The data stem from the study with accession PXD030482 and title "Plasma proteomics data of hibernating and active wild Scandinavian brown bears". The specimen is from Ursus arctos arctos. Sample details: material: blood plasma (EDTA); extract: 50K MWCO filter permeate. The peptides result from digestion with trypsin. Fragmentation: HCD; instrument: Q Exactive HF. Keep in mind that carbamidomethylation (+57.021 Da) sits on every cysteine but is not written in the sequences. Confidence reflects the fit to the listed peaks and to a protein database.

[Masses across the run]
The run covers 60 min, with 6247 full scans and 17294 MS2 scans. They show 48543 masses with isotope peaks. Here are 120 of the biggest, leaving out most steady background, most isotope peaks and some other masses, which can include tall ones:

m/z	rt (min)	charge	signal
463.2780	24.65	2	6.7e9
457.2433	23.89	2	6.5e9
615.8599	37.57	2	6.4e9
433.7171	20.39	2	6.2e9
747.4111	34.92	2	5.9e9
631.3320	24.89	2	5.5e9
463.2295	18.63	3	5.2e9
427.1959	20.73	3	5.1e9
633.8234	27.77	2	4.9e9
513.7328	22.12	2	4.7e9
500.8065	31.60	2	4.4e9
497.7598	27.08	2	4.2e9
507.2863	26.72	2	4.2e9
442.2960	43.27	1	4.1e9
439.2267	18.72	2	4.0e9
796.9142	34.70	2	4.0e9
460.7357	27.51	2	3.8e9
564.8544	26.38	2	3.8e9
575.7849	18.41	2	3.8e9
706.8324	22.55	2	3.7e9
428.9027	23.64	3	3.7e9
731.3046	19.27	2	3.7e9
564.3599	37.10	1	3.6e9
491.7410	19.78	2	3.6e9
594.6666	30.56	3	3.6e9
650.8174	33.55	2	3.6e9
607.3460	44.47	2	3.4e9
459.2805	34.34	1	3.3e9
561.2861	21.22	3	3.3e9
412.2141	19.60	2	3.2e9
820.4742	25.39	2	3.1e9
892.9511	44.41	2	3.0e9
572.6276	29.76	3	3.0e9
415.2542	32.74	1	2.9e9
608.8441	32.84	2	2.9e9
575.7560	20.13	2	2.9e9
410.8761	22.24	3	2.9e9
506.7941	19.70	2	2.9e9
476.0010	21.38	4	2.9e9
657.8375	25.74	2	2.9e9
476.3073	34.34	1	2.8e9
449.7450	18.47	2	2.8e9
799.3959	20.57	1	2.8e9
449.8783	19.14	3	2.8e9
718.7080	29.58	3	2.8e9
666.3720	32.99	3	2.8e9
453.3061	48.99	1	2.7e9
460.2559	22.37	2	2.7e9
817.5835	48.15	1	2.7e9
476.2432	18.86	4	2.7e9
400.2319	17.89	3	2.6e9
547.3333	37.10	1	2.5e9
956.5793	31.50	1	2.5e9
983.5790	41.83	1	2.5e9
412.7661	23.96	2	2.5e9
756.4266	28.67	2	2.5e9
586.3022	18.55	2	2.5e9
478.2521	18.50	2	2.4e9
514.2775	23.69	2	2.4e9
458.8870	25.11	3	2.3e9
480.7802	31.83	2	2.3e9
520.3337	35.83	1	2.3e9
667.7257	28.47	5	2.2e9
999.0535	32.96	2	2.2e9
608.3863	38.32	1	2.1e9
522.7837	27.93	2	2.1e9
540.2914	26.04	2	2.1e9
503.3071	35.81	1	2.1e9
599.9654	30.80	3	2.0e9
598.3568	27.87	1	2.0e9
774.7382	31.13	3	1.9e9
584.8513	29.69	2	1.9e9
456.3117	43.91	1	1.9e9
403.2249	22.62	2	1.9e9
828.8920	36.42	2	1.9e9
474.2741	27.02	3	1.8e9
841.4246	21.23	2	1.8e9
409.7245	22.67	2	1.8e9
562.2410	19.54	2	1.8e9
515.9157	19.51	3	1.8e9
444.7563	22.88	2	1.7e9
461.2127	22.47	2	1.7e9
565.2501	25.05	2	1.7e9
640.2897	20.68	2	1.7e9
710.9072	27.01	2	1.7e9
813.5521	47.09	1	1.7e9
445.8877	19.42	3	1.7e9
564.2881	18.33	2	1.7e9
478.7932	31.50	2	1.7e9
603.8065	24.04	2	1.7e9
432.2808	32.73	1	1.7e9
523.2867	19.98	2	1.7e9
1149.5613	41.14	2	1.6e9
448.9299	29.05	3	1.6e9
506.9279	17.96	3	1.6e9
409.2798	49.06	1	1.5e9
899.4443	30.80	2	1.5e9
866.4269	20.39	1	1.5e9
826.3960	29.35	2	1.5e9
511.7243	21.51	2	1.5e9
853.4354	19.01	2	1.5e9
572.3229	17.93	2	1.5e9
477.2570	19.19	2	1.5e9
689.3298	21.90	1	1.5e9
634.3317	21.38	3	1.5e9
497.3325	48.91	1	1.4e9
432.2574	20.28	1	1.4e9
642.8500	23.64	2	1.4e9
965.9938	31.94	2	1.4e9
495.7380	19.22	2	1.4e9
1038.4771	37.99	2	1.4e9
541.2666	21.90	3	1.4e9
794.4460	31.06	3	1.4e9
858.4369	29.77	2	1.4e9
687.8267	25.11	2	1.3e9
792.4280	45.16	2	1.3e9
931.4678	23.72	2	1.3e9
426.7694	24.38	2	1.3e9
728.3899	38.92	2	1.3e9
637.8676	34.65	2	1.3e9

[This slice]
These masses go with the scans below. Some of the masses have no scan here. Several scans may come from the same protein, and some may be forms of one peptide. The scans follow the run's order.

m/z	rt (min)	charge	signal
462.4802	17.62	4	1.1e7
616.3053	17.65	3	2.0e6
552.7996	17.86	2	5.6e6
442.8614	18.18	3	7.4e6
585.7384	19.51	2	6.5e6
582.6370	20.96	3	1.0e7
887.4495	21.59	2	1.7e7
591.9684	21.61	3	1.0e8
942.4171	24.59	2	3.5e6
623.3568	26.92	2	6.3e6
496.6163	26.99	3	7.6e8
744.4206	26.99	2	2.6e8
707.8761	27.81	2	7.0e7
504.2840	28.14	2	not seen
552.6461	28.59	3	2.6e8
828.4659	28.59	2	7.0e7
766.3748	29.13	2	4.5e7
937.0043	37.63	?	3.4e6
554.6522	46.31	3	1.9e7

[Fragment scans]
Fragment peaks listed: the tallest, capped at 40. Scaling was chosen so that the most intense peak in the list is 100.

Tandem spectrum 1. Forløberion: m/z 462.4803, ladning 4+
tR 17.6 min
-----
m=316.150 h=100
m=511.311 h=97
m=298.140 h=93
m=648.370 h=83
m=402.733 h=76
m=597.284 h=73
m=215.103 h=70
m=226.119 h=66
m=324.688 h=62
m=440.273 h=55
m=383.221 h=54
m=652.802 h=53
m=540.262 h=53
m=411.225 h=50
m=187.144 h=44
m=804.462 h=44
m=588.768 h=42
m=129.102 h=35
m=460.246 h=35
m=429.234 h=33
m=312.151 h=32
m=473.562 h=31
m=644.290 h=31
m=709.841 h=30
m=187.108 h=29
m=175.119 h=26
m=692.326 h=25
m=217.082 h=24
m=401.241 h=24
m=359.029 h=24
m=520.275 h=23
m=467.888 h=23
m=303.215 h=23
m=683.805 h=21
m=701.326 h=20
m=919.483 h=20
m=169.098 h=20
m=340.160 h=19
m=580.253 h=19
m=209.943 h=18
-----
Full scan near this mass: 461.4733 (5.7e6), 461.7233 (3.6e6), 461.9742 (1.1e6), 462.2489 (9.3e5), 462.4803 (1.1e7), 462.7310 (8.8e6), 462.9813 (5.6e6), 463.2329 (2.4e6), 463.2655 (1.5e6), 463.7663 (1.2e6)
First choice: VDTLPQNCDGVHAHRK, probability 99%
Matched peaks: 129.10 [y1-H2O], 187.11 [a2], 215.10 [b2], 217.08 [int DT], 226.12 [int PQ], 298.14 [b3-H2O], 303.22 [y2], 316.15 [b3], 324.69 [y5^2], 340.16 [int PQN], 401.24 [a4], 402.73 [y7^2], 411.23 [b4-H2O], 429.23 [b4], 440.27 [y3], 460.25 [y8^2], 473.56 [y12^3], 511.31 [y4], 540.26 [y9^2], 588.77 [y10-NH3^2], 597.28 [y10^2], 648.37 [y5], 652.80 [y11-NH3^2], 701.33 [y12-NH3^2], 709.84 [y12^2], 804.46 [y7], 919.48 [y8]

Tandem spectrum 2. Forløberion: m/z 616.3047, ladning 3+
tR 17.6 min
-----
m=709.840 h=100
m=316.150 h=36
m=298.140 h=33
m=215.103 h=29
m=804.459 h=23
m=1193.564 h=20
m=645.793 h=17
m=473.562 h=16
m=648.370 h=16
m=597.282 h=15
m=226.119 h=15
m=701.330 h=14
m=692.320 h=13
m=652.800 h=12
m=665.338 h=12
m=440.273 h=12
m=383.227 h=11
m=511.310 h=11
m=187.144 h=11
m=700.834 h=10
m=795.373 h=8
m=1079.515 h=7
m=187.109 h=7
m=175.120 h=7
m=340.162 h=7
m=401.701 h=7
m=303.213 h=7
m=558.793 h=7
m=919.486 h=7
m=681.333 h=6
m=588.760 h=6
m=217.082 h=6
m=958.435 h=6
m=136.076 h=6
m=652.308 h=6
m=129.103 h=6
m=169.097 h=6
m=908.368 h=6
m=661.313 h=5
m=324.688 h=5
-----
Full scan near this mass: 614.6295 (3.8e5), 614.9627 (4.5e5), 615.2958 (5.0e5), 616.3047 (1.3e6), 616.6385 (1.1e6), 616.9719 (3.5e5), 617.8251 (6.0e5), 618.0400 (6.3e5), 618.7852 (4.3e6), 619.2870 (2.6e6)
Same neutral mass as scan 1, at another charge and at about the same time. Shared peaks include that scan's y3, y4, y5, y5^2, y7, y8, y10^2 and y12^2.
First choice: VDTLPQNCDGVHAHRK, probability 99%
Matched peaks: 129.10 [y1-H2O], 187.11 [a2], 215.10 [b2], 217.08 [int DT], 226.12 [int PQ], 298.14 [b3-H2O], 303.21 [y2], 316.15 [b3], 324.69 [y5^2], 340.16 [int PQN], 440.27 [y3], 511.31 [y4], 597.28 [y10^2], 648.37 [y5], 652.31 [y11-H2O^2], 652.80 [y11-NH3^2], 661.31 [y11^2], 700.83 [y12-H2O^2], 701.33 [y12-NH3^2], 709.84 [y12^2], 804.46 [y7], 919.49 [y8], 1079.52 [y9], 1193.56 [y10]

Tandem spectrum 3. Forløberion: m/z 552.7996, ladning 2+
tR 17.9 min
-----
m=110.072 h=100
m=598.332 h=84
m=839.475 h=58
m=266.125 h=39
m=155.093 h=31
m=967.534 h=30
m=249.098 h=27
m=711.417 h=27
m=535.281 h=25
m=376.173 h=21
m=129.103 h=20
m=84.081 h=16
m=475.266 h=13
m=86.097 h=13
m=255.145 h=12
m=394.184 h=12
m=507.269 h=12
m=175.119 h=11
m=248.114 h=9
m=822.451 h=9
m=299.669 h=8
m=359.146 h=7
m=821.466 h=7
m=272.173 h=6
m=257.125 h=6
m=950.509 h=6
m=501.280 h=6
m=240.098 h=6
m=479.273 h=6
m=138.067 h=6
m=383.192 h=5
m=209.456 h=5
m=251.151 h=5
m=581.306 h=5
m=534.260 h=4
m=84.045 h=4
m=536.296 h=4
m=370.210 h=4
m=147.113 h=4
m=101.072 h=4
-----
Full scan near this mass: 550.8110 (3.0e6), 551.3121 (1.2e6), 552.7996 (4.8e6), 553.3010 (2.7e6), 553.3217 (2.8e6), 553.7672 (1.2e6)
First choice: HQQLPGTAPR, probability 99%
Matched peaks: 84.05 [imm. Q-NH3], 86.10 [imm. L/I], 101.07 [imm. Q], 110.07 [imm. H], 175.12 [y1], 248.11 [b2-H2O], 249.10 [b2-NH3], 255.15 [y2-NH3], 257.13 [int QQ], 266.13 [b2], 272.17 [y2], 299.67 [y6^2], 370.21 [int QQL], 376.17 [b3-H2O], 394.18 [b3], 475.27 [y9-H2O^2], 479.27 [a4], 501.28 [y5], 507.27 [b4], 581.31 [y6-NH3], 598.33 [y6], 711.42 [y7], 821.47 [y8-H2O], 822.45 [y8-NH3], 839.48 [y8], 950.51 [y9-NH3], 967.53 [y9]

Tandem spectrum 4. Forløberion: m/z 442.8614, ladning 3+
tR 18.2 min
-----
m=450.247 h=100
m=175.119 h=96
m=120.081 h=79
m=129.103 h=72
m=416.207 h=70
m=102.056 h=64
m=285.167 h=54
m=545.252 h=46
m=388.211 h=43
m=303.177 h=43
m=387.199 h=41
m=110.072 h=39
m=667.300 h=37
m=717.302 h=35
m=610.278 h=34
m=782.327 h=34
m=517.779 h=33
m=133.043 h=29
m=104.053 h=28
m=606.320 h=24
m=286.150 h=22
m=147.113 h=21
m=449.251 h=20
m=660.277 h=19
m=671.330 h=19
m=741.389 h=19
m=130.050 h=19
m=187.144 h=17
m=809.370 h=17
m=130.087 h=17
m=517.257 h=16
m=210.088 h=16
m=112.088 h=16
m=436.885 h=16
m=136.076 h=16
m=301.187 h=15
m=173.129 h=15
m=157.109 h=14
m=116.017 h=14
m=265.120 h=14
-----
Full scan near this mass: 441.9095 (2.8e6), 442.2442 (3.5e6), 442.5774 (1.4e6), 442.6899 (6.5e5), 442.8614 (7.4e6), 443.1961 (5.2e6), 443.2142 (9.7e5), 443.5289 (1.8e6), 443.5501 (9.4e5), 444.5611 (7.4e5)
First choice: RQMEN(+0.98)GCFQR, probability 99%
Matched peaks: 102.06 [imm. E], 104.05 [imm. M], 112.09 [imm. R-NH3], 120.08 [imm. F], 133.04 [imm. C(cam)], 157.11 [y1-H2O], 175.12 [y1], 285.17 [b2], 286.15 [y2-NH3], 303.18 [y2], 388.21 [a3], 416.21 [b3], 450.25 [y3], 517.26 [a4], 545.25 [b4], 610.28 [y4], 660.28 [b5], 667.30 [y5], 717.30 [b6], 782.33 [y6]

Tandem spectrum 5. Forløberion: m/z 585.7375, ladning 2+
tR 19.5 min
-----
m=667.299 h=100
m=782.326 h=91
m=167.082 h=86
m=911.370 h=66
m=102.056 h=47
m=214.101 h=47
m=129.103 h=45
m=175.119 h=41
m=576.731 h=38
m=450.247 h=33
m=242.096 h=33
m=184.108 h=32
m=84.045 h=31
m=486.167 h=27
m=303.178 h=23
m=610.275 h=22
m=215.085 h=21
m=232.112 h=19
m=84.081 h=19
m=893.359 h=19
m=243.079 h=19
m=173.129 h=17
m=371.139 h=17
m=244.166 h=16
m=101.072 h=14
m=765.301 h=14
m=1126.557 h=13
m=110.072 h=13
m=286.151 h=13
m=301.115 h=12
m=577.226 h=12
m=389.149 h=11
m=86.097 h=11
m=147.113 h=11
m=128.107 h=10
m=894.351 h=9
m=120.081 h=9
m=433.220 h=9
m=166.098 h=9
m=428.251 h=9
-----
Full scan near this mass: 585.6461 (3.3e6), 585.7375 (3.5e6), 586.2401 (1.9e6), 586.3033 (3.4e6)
Relative to scan 4, this peptide measures about 156.10 Da lighter. Recurring here: scan 4's y1, y2, y3, y4, y5 and y6. Moved by the same mass: scan 4's b4 to 389.15 (b3 here).
First choice: QMEN(+0.98)GCFQR, probability 99%
Matched peaks: 84.05 [imm. E-H2O], 101.07 [a1], 102.06 [imm. E], 120.08 [imm. F], 175.12 [y1], 232.11 [a2], 242.10 [b2-H2O], 243.08 [b2-NH3], 286.15 [y2-NH3], 303.18 [y2], 371.14 [b3-H2O], 389.15 [b3], 433.22 [y3-NH3], 450.25 [y3], 486.17 [b4-H2O], 576.73 [precursor-H2O^2], 577.23 [precursor-NH3^2], 610.28 [y4], 667.30 [y5], 765.30 [y6-NH3], 782.33 [y6], 893.36 [y7-H2O], 894.35 [y7-NH3], 911.37 [y7]

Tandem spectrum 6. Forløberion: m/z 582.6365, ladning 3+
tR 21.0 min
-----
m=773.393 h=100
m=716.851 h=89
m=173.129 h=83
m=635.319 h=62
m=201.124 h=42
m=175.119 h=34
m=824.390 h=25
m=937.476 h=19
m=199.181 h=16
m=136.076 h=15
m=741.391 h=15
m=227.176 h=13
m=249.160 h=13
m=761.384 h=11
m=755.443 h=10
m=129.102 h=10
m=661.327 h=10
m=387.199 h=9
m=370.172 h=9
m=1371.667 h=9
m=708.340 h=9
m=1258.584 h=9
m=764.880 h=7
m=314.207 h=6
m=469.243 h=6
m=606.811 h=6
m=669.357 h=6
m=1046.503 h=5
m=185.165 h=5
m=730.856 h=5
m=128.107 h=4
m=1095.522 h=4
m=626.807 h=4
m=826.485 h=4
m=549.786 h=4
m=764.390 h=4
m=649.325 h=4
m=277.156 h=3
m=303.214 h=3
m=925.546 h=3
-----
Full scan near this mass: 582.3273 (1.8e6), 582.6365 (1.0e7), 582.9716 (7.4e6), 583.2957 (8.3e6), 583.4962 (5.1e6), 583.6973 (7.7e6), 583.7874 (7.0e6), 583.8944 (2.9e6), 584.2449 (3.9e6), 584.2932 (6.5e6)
First choice: TVIYGNSNRPSGIPDR, probability 99%
Matched peaks: 136.08 [imm. Y], 173.13 [a2], 175.12 [y1], 201.12 [b2], 249.16 [int IY-CO], 277.16 [int IY], 314.21 [b3], 370.17 [y3-NH3], 387.20 [y3], 549.79 [y10^2], 606.81 [y11^2], 626.81 [y12-NH3^2], 635.32 [y12^2], 708.34 [y13-NH3^2], 716.85 [y13^2], 741.39 [y7], 764.39 [y14-H2O^2], 764.88 [y14-NH3^2], 773.39 [y14^2]

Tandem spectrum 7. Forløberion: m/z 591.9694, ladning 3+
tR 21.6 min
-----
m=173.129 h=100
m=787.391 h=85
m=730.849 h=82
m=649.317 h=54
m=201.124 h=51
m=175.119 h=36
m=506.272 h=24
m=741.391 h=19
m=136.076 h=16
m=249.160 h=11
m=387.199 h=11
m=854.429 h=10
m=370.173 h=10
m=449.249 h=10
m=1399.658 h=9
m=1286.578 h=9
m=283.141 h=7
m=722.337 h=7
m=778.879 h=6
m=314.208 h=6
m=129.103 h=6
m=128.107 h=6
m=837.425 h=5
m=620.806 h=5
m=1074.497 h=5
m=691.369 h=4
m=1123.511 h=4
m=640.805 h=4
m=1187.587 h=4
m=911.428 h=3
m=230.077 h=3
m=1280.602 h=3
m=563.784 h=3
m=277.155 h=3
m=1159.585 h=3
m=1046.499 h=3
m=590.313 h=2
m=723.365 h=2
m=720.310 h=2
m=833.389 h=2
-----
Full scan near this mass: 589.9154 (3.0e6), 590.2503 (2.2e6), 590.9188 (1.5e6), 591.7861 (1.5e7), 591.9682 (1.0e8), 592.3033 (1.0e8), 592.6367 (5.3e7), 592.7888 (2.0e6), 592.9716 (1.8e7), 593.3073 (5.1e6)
Compared with scan 6, the neutral mass is about 28.00 Da heavier. Shared peaks include that scan's b2, b3, y1, y3 and y7. Moved by the same mass, divided by the ion's charge: that scan's y10^2 to 563.78, y11^2 to 620.81, y12^2 to 649.32, y13^2 to 730.85, y14^2 to 787.39.
First choice: TVIYGNS(+27.99)NRPSGIPDR, probability 90%
Matched peaks: 136.08 [imm. Y], 173.13 [a2], 175.12 [y1], 201.12 [b2], 230.08 [int NS(+27.99)], 249.16 [int IY-CO], 277.16 [int IY], 314.21 [b3], 370.17 [y3-NH3], 387.20 [y3], 449.25 [y8^2], 506.27 [y9^2], 563.78 [y10^2], 620.81 [y11^2], 640.81 [y12-NH3^2], 649.32 [y12^2], 722.34 [y13-NH3^2], 730.85 [y13^2], 741.39 [y7], 778.88 [y14-NH3^2], 787.39 [y14^2], 1280.60 [y12-NH3]

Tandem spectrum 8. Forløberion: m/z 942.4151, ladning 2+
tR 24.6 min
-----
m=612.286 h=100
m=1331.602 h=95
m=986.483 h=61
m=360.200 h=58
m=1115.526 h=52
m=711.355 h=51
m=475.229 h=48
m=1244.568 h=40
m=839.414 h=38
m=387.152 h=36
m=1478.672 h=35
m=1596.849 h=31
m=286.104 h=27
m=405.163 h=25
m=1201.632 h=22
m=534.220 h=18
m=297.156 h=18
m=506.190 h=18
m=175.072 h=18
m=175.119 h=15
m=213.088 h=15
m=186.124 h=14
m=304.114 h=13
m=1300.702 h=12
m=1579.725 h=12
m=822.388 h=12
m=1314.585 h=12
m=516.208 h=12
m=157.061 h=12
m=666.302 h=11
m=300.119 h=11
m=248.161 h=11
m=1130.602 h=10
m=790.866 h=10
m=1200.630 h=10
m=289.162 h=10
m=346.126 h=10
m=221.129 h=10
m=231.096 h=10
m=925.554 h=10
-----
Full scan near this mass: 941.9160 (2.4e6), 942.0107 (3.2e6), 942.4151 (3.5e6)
First choice: SSETFSEEFQVHDANR via the M+1 peak, probability 99%
Matched peaks: 157.06 [b2-H2O], 175.07 [b2], 175.12 [y1], 213.09 [int ET-H2O], 231.10 [int ET], 286.10 [b3-H2O], 289.16 [y2], 304.11 [b3], 346.13 [int SEE], 360.20 [y3], 387.15 [b4-H2O], 405.16 [b4], 475.23 [y4], 534.22 [b5-H2O], 612.29 [y5], 666.30 [y11^2], 711.36 [y6], 822.39 [y7-NH3], 839.41 [y7], 986.48 [y8], 1115.53 [y9], 1244.57 [y10], 1314.59 [y11-NH3], 1331.60 [y11], 1478.67 [y12], 1579.73 [y13]

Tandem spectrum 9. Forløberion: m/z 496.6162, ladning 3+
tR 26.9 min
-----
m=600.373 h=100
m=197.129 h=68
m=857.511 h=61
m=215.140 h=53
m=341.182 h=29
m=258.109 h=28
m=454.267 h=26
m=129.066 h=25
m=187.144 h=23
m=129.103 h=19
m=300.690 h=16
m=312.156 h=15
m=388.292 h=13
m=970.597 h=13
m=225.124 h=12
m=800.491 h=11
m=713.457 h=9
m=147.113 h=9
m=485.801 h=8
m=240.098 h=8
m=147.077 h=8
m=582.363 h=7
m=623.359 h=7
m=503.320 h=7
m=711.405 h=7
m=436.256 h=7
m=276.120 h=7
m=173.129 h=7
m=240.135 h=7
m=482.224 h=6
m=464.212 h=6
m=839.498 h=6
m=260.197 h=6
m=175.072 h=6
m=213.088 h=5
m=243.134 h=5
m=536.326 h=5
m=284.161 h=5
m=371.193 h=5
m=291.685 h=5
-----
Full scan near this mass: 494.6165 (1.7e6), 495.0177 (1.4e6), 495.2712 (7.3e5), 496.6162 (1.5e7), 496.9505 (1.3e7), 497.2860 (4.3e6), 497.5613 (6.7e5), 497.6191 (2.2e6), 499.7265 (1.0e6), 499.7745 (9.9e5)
First choice: EISSTLGSIPDKLK, probability 99%
Matched peaks: 129.10 [y1-H2O], 147.08 [int SS-CO], 147.11 [y1], 175.07 [int SS], 213.09 [int PD], 215.14 [a2], 225.12 [b2-H2O], 243.13 [b2], 258.11 [int SST-H2O], 260.20 [y2], 276.12 [int SST], 291.69 [y5-H2O^2], 300.69 [y5^2], 312.16 [b3-H2O], 341.18 [int PDK], 388.29 [y3], 454.27 [int IPDK], 485.80 [y9^2], 503.32 [y4], 536.33 [y10^2], 582.36 [y5-H2O], 600.37 [y5], 623.36 [y12^2], 713.46 [y6], 800.49 [y7], 839.50 [y8-H2O], 857.51 [y8], 970.60 [y9]

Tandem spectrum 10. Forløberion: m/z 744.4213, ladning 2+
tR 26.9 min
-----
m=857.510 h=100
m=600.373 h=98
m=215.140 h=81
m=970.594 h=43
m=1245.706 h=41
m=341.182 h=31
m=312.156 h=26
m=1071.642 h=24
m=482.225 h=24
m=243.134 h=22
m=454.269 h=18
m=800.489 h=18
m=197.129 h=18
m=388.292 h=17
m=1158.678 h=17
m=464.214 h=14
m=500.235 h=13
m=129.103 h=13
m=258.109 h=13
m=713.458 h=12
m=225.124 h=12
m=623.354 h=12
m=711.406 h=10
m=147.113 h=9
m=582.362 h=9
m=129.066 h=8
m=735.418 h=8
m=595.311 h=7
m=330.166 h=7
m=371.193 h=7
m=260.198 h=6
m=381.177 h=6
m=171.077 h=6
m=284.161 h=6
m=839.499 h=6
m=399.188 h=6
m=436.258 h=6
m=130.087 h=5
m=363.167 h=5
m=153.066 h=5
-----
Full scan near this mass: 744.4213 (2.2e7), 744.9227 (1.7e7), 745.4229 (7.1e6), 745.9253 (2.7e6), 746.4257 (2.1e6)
The same neutral mass as scan 9, at another charge and at about the same time. Shared peaks include that scan's y2, y3, y5, y6, y7, y8, y9 and y12^2.
First choice: EISSTLGSIPDKLK, probability 99%
Matched peaks: 129.10 [y1-H2O], 130.09 [y1-NH3], 147.11 [y1], 215.14 [a2], 225.12 [b2-H2O], 243.13 [b2], 260.20 [y2], 312.16 [b3-H2O], 330.17 [b3], 341.18 [int PDK], 388.29 [y3], 399.19 [b4-H2O], 454.27 [int IPDK], 500.24 [b5-H2O], 582.36 [y5-H2O], 600.37 [y5], 623.35 [y12^2], 713.46 [y6], 735.42 [precursor-H2O^2], 800.49 [y7], 839.50 [y8-H2O], 857.51 [y8], 970.59 [y9], 1071.64 [y10], 1158.68 [y11], 1245.71 [y12]

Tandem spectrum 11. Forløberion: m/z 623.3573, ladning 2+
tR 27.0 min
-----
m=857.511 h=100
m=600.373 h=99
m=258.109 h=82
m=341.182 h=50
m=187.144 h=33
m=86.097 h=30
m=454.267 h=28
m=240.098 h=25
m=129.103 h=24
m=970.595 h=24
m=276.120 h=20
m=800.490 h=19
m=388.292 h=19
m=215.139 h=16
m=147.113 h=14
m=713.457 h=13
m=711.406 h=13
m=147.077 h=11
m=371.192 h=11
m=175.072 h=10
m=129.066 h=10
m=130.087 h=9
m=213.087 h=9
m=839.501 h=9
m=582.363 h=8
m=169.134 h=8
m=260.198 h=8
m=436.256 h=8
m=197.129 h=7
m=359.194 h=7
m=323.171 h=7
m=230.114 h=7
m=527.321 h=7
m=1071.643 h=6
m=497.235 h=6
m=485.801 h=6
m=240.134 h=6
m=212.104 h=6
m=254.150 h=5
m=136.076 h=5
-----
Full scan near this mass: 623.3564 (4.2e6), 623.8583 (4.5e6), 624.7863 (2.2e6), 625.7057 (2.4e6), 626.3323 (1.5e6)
Relative to scan 9, this peptide measures about 242.13 Da lighter. Recurring here: scan 9's y2, y3, y5, y6, y7, y8, y9 and y9^2.
First choice: SSTLGSIPDKLK, probability 99%
Matched peaks: 86.10 [imm. L/I], 129.10 [y1-H2O], 130.09 [y1-NH3], 147.08 [a2], 147.11 [y1], 175.07 [b2], 187.14 [int TL-CO], 197.13 [int TL-H2O], 213.09 [int PD], 215.14 [int TL], 258.11 [b3-H2O], 260.20 [y2], 276.12 [b3], 341.18 [int PDK], 359.19 [int STLG], 371.19 [b4-H2O], 388.29 [y3], 454.27 [int IPDK], 485.80 [y9^2], 527.32 [y10-H2O^2], 582.36 [y5-H2O], 600.37 [y5], 713.46 [y6], 800.49 [y7], 839.50 [y8-H2O], 857.51 [y8], 970.60 [y9], 1071.64 [y10]

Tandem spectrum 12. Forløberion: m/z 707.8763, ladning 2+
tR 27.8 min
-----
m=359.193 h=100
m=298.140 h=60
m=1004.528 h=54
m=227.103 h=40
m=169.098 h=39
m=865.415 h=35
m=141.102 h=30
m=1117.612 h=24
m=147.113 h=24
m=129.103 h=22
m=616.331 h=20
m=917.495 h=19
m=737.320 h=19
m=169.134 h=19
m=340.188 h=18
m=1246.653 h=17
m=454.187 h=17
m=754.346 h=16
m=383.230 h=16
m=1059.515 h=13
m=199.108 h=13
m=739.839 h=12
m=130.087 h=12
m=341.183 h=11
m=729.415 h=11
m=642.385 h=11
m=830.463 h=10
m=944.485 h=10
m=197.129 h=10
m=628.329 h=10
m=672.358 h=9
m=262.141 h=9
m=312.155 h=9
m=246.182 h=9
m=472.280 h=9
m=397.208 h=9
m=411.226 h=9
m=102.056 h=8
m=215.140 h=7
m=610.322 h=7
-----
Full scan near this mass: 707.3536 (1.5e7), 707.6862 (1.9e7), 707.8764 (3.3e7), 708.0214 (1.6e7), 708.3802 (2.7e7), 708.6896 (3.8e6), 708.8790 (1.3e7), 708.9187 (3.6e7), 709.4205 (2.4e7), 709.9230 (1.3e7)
First choice: APEISSTLGSIPDK, probability 99%
Matched peaks: 102.06 [imm. E], 129.10 [y1-H2O], 130.09 [y1-NH3], 141.10 [a2], 147.11 [y1], 169.10 [b2], 197.13 [int TL-H2O], 199.11 [int PE-CO], 215.14 [int TL], 227.10 [int PE], 262.14 [y2], 298.14 [b3], 340.19 [int PEI], 341.18 [y3-H2O], 359.19 [y3], 383.23 [a4], 411.23 [b4], 472.28 [y4], 616.33 [y6], 672.36 [y13^2], 729.42 [y7], 830.46 [y8], 917.50 [y9], 1004.53 [y10], 1117.61 [y11], 1246.65 [y12]

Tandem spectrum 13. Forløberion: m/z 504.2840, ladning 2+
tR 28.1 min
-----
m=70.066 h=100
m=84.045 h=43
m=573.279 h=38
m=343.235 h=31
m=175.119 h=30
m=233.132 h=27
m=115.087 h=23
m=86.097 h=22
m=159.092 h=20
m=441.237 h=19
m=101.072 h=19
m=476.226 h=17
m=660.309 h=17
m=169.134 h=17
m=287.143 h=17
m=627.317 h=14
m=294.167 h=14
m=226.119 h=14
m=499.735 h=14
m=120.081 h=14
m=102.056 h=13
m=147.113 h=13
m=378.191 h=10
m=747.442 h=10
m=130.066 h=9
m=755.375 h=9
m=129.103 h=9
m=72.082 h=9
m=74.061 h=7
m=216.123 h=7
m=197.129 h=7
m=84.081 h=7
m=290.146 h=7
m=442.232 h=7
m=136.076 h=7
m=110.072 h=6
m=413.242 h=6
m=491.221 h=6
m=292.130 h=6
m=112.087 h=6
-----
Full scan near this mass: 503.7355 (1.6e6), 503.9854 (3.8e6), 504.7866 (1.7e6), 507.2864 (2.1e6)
First choice: M(+15.99)ISGFIPVK, probability 90%
Matched peaks: 70.07 [imm. P], 72.08 [imm. V], 84.08 [imm. K-NH3], 86.10 [imm. L/I], 120.08 [imm. F], 129.10 [y1-H2O], 147.11 [y1], 197.13 [b2-CH4SO], 233.13 [a2], 292.13 [int SGF], 343.24 [y3], 747.44 [y7]

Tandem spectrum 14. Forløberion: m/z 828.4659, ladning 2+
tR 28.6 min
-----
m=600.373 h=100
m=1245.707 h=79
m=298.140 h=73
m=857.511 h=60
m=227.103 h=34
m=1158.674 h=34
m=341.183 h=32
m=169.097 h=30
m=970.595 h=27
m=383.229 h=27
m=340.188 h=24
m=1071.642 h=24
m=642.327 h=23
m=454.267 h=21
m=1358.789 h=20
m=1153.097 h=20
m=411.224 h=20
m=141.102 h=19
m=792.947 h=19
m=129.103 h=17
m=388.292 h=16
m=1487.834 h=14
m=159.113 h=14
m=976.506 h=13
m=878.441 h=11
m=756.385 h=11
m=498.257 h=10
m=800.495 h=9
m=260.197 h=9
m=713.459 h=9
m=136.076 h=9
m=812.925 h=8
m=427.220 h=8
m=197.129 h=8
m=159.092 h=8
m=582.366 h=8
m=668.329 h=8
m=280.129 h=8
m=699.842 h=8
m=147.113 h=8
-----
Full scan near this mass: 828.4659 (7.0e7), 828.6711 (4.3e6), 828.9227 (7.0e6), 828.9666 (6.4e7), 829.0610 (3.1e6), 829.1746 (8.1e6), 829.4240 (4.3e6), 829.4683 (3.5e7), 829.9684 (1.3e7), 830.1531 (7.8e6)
Relative to scan 10, the neutral mass is about 168.09 Da heavier. Recurring here: scan 10's y5, y6, y7, y8, y9, y10, y11 and y12. Moved by the same mass: that scan's b2 to 411.22 (b4 here), b3 to 498.26 (b5 here).
First choice: APEISSTLGSIPDKLK, probability 99%
Matched peaks: 129.10 [y1-H2O], 141.10 [a2], 147.11 [y1], 169.10 [b2], 227.10 [int PE], 260.20 [y2], 280.13 [b3-H2O], 298.14 [b3], 340.19 [int PEI], 341.18 [int PDK], 383.23 [a4], 388.29 [y3], 411.22 [b4], 427.22 [int PEIS], 454.27 [int IPDK], 498.26 [b5], 582.37 [y5-H2O], 600.37 [y5], 668.33 [b7-H2O], 713.46 [y6], 792.95 [y15^2], 800.50 [y7], 857.51 [y8], 970.60 [y9], 1071.64 [y10], 1158.67 [y11], 1245.71 [y12], 1358.79 [y13], 1487.83 [y14]

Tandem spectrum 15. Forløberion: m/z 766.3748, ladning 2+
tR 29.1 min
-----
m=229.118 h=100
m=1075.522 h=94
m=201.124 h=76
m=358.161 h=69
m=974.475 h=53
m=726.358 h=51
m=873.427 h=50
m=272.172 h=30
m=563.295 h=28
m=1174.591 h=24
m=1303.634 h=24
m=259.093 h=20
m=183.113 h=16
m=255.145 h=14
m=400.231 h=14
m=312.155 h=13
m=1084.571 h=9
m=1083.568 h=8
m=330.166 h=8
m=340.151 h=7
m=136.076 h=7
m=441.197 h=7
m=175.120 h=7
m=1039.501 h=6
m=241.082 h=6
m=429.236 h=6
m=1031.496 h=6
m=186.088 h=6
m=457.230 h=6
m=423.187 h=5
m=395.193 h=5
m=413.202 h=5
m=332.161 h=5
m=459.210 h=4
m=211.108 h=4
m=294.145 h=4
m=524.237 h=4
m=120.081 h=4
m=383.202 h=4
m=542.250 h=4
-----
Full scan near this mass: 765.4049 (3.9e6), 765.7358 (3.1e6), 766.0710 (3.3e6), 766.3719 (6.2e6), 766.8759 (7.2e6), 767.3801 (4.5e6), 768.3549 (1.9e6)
First choice: VEEVTTFYYQPR, probability 99%
Matched peaks: 120.08 [imm. F], 136.08 [imm. Y], 175.12 [y1], 201.12 [a2], 211.11 [b2-H2O], 229.12 [b2], 241.08 [int EE-H2O], 255.15 [y2-NH3], 259.09 [int EE], 272.17 [y2], 330.17 [a3], 340.15 [b3-H2O], 358.16 [b3], 383.20 [y3-NH3], 400.23 [y3], 429.24 [a4], 457.23 [b4], 459.21 [int EEVT], 563.30 [y4], 726.36 [y5], 873.43 [y6], 974.48 [y7], 1075.52 [y8], 1174.59 [y9], 1303.63 [y10]

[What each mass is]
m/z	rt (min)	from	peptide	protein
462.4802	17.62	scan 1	VDTLPQNCDGVHAHRK	Pregnancy zone protein-like (A0A8M1H324)
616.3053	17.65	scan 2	VDTLPQNCDGVHAHRK	Pregnancy zone protein-like (A0A8M1H324)
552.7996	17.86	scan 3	HQQLPGTAPR	Ig-like domain-containing protein (A0A452QF72)
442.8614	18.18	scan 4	RQMEN(+0.98)GCFQR	Pregnancy zone protein-like (A0A8M1H324)
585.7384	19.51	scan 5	QMEN(+0.98)GCFQR	Pregnancy zone protein-like (A0A8M1H324)
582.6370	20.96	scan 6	TVIYGNSNRPSGIPDR	Ig-like domain-containing protein (A0A452QF72)
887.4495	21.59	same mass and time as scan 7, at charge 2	TVIYGNS(+27.99)NRPSGIPDR	Ig-like domain-containing protein (A0A452QF72)
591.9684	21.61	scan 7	TVIYGNS(+27.99)NRPSGIPDR	Ig-like domain-containing protein (A0A452QF72)
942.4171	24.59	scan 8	SSETFSEEFQVHDANR via the M+1 peak	Pregnancy zone protein-like (A0A8M1H324)
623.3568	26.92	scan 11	SSTLGSIPDKLK	APOC1
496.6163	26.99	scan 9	EISSTLGSIPDKLK	APOC1
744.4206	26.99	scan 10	EISSTLGSIPDKLK	APOC1
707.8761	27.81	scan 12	APEISSTLGSIPDK	APOC1
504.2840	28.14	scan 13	M(+15.99)ISGFIPVK	Pregnancy zone protein-like (A0A8M1H324)
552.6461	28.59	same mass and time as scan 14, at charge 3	APEISSTLGSIPDKLK	APOC1
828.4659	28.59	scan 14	APEISSTLGSIPDKLK	APOC1
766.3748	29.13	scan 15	VEEVTTFYYQPR	Pregnancy zone protein-like (A0A8M1H324)
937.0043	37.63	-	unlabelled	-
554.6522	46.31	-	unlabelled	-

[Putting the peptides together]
- Scans 1, 2, 4, 5, 8, 13 and 15: 6 peptides of Pregnancy zone protein-like (LOC103669182, A0A8M1H324, Ursus maritimus). These scans cover residues 1075-1084, 1190-1201, 1283-1298, 1347-1362 and 1387-1395 of its 1478 residues.
- Scans 3, 6 and 7: 2 peptides of Ig-like domain-containing protein (A0A452QF72, Ursus americanus). These scans cover residues 38-63 of its 105 residues.
- Scans 9, 10, 11, 12 and 14: 4 peptides of Apolipoprotein C-I (APOC1, P0DPH6, Ursus maritimus). These scans cover residues 27-42 of its 88 residues.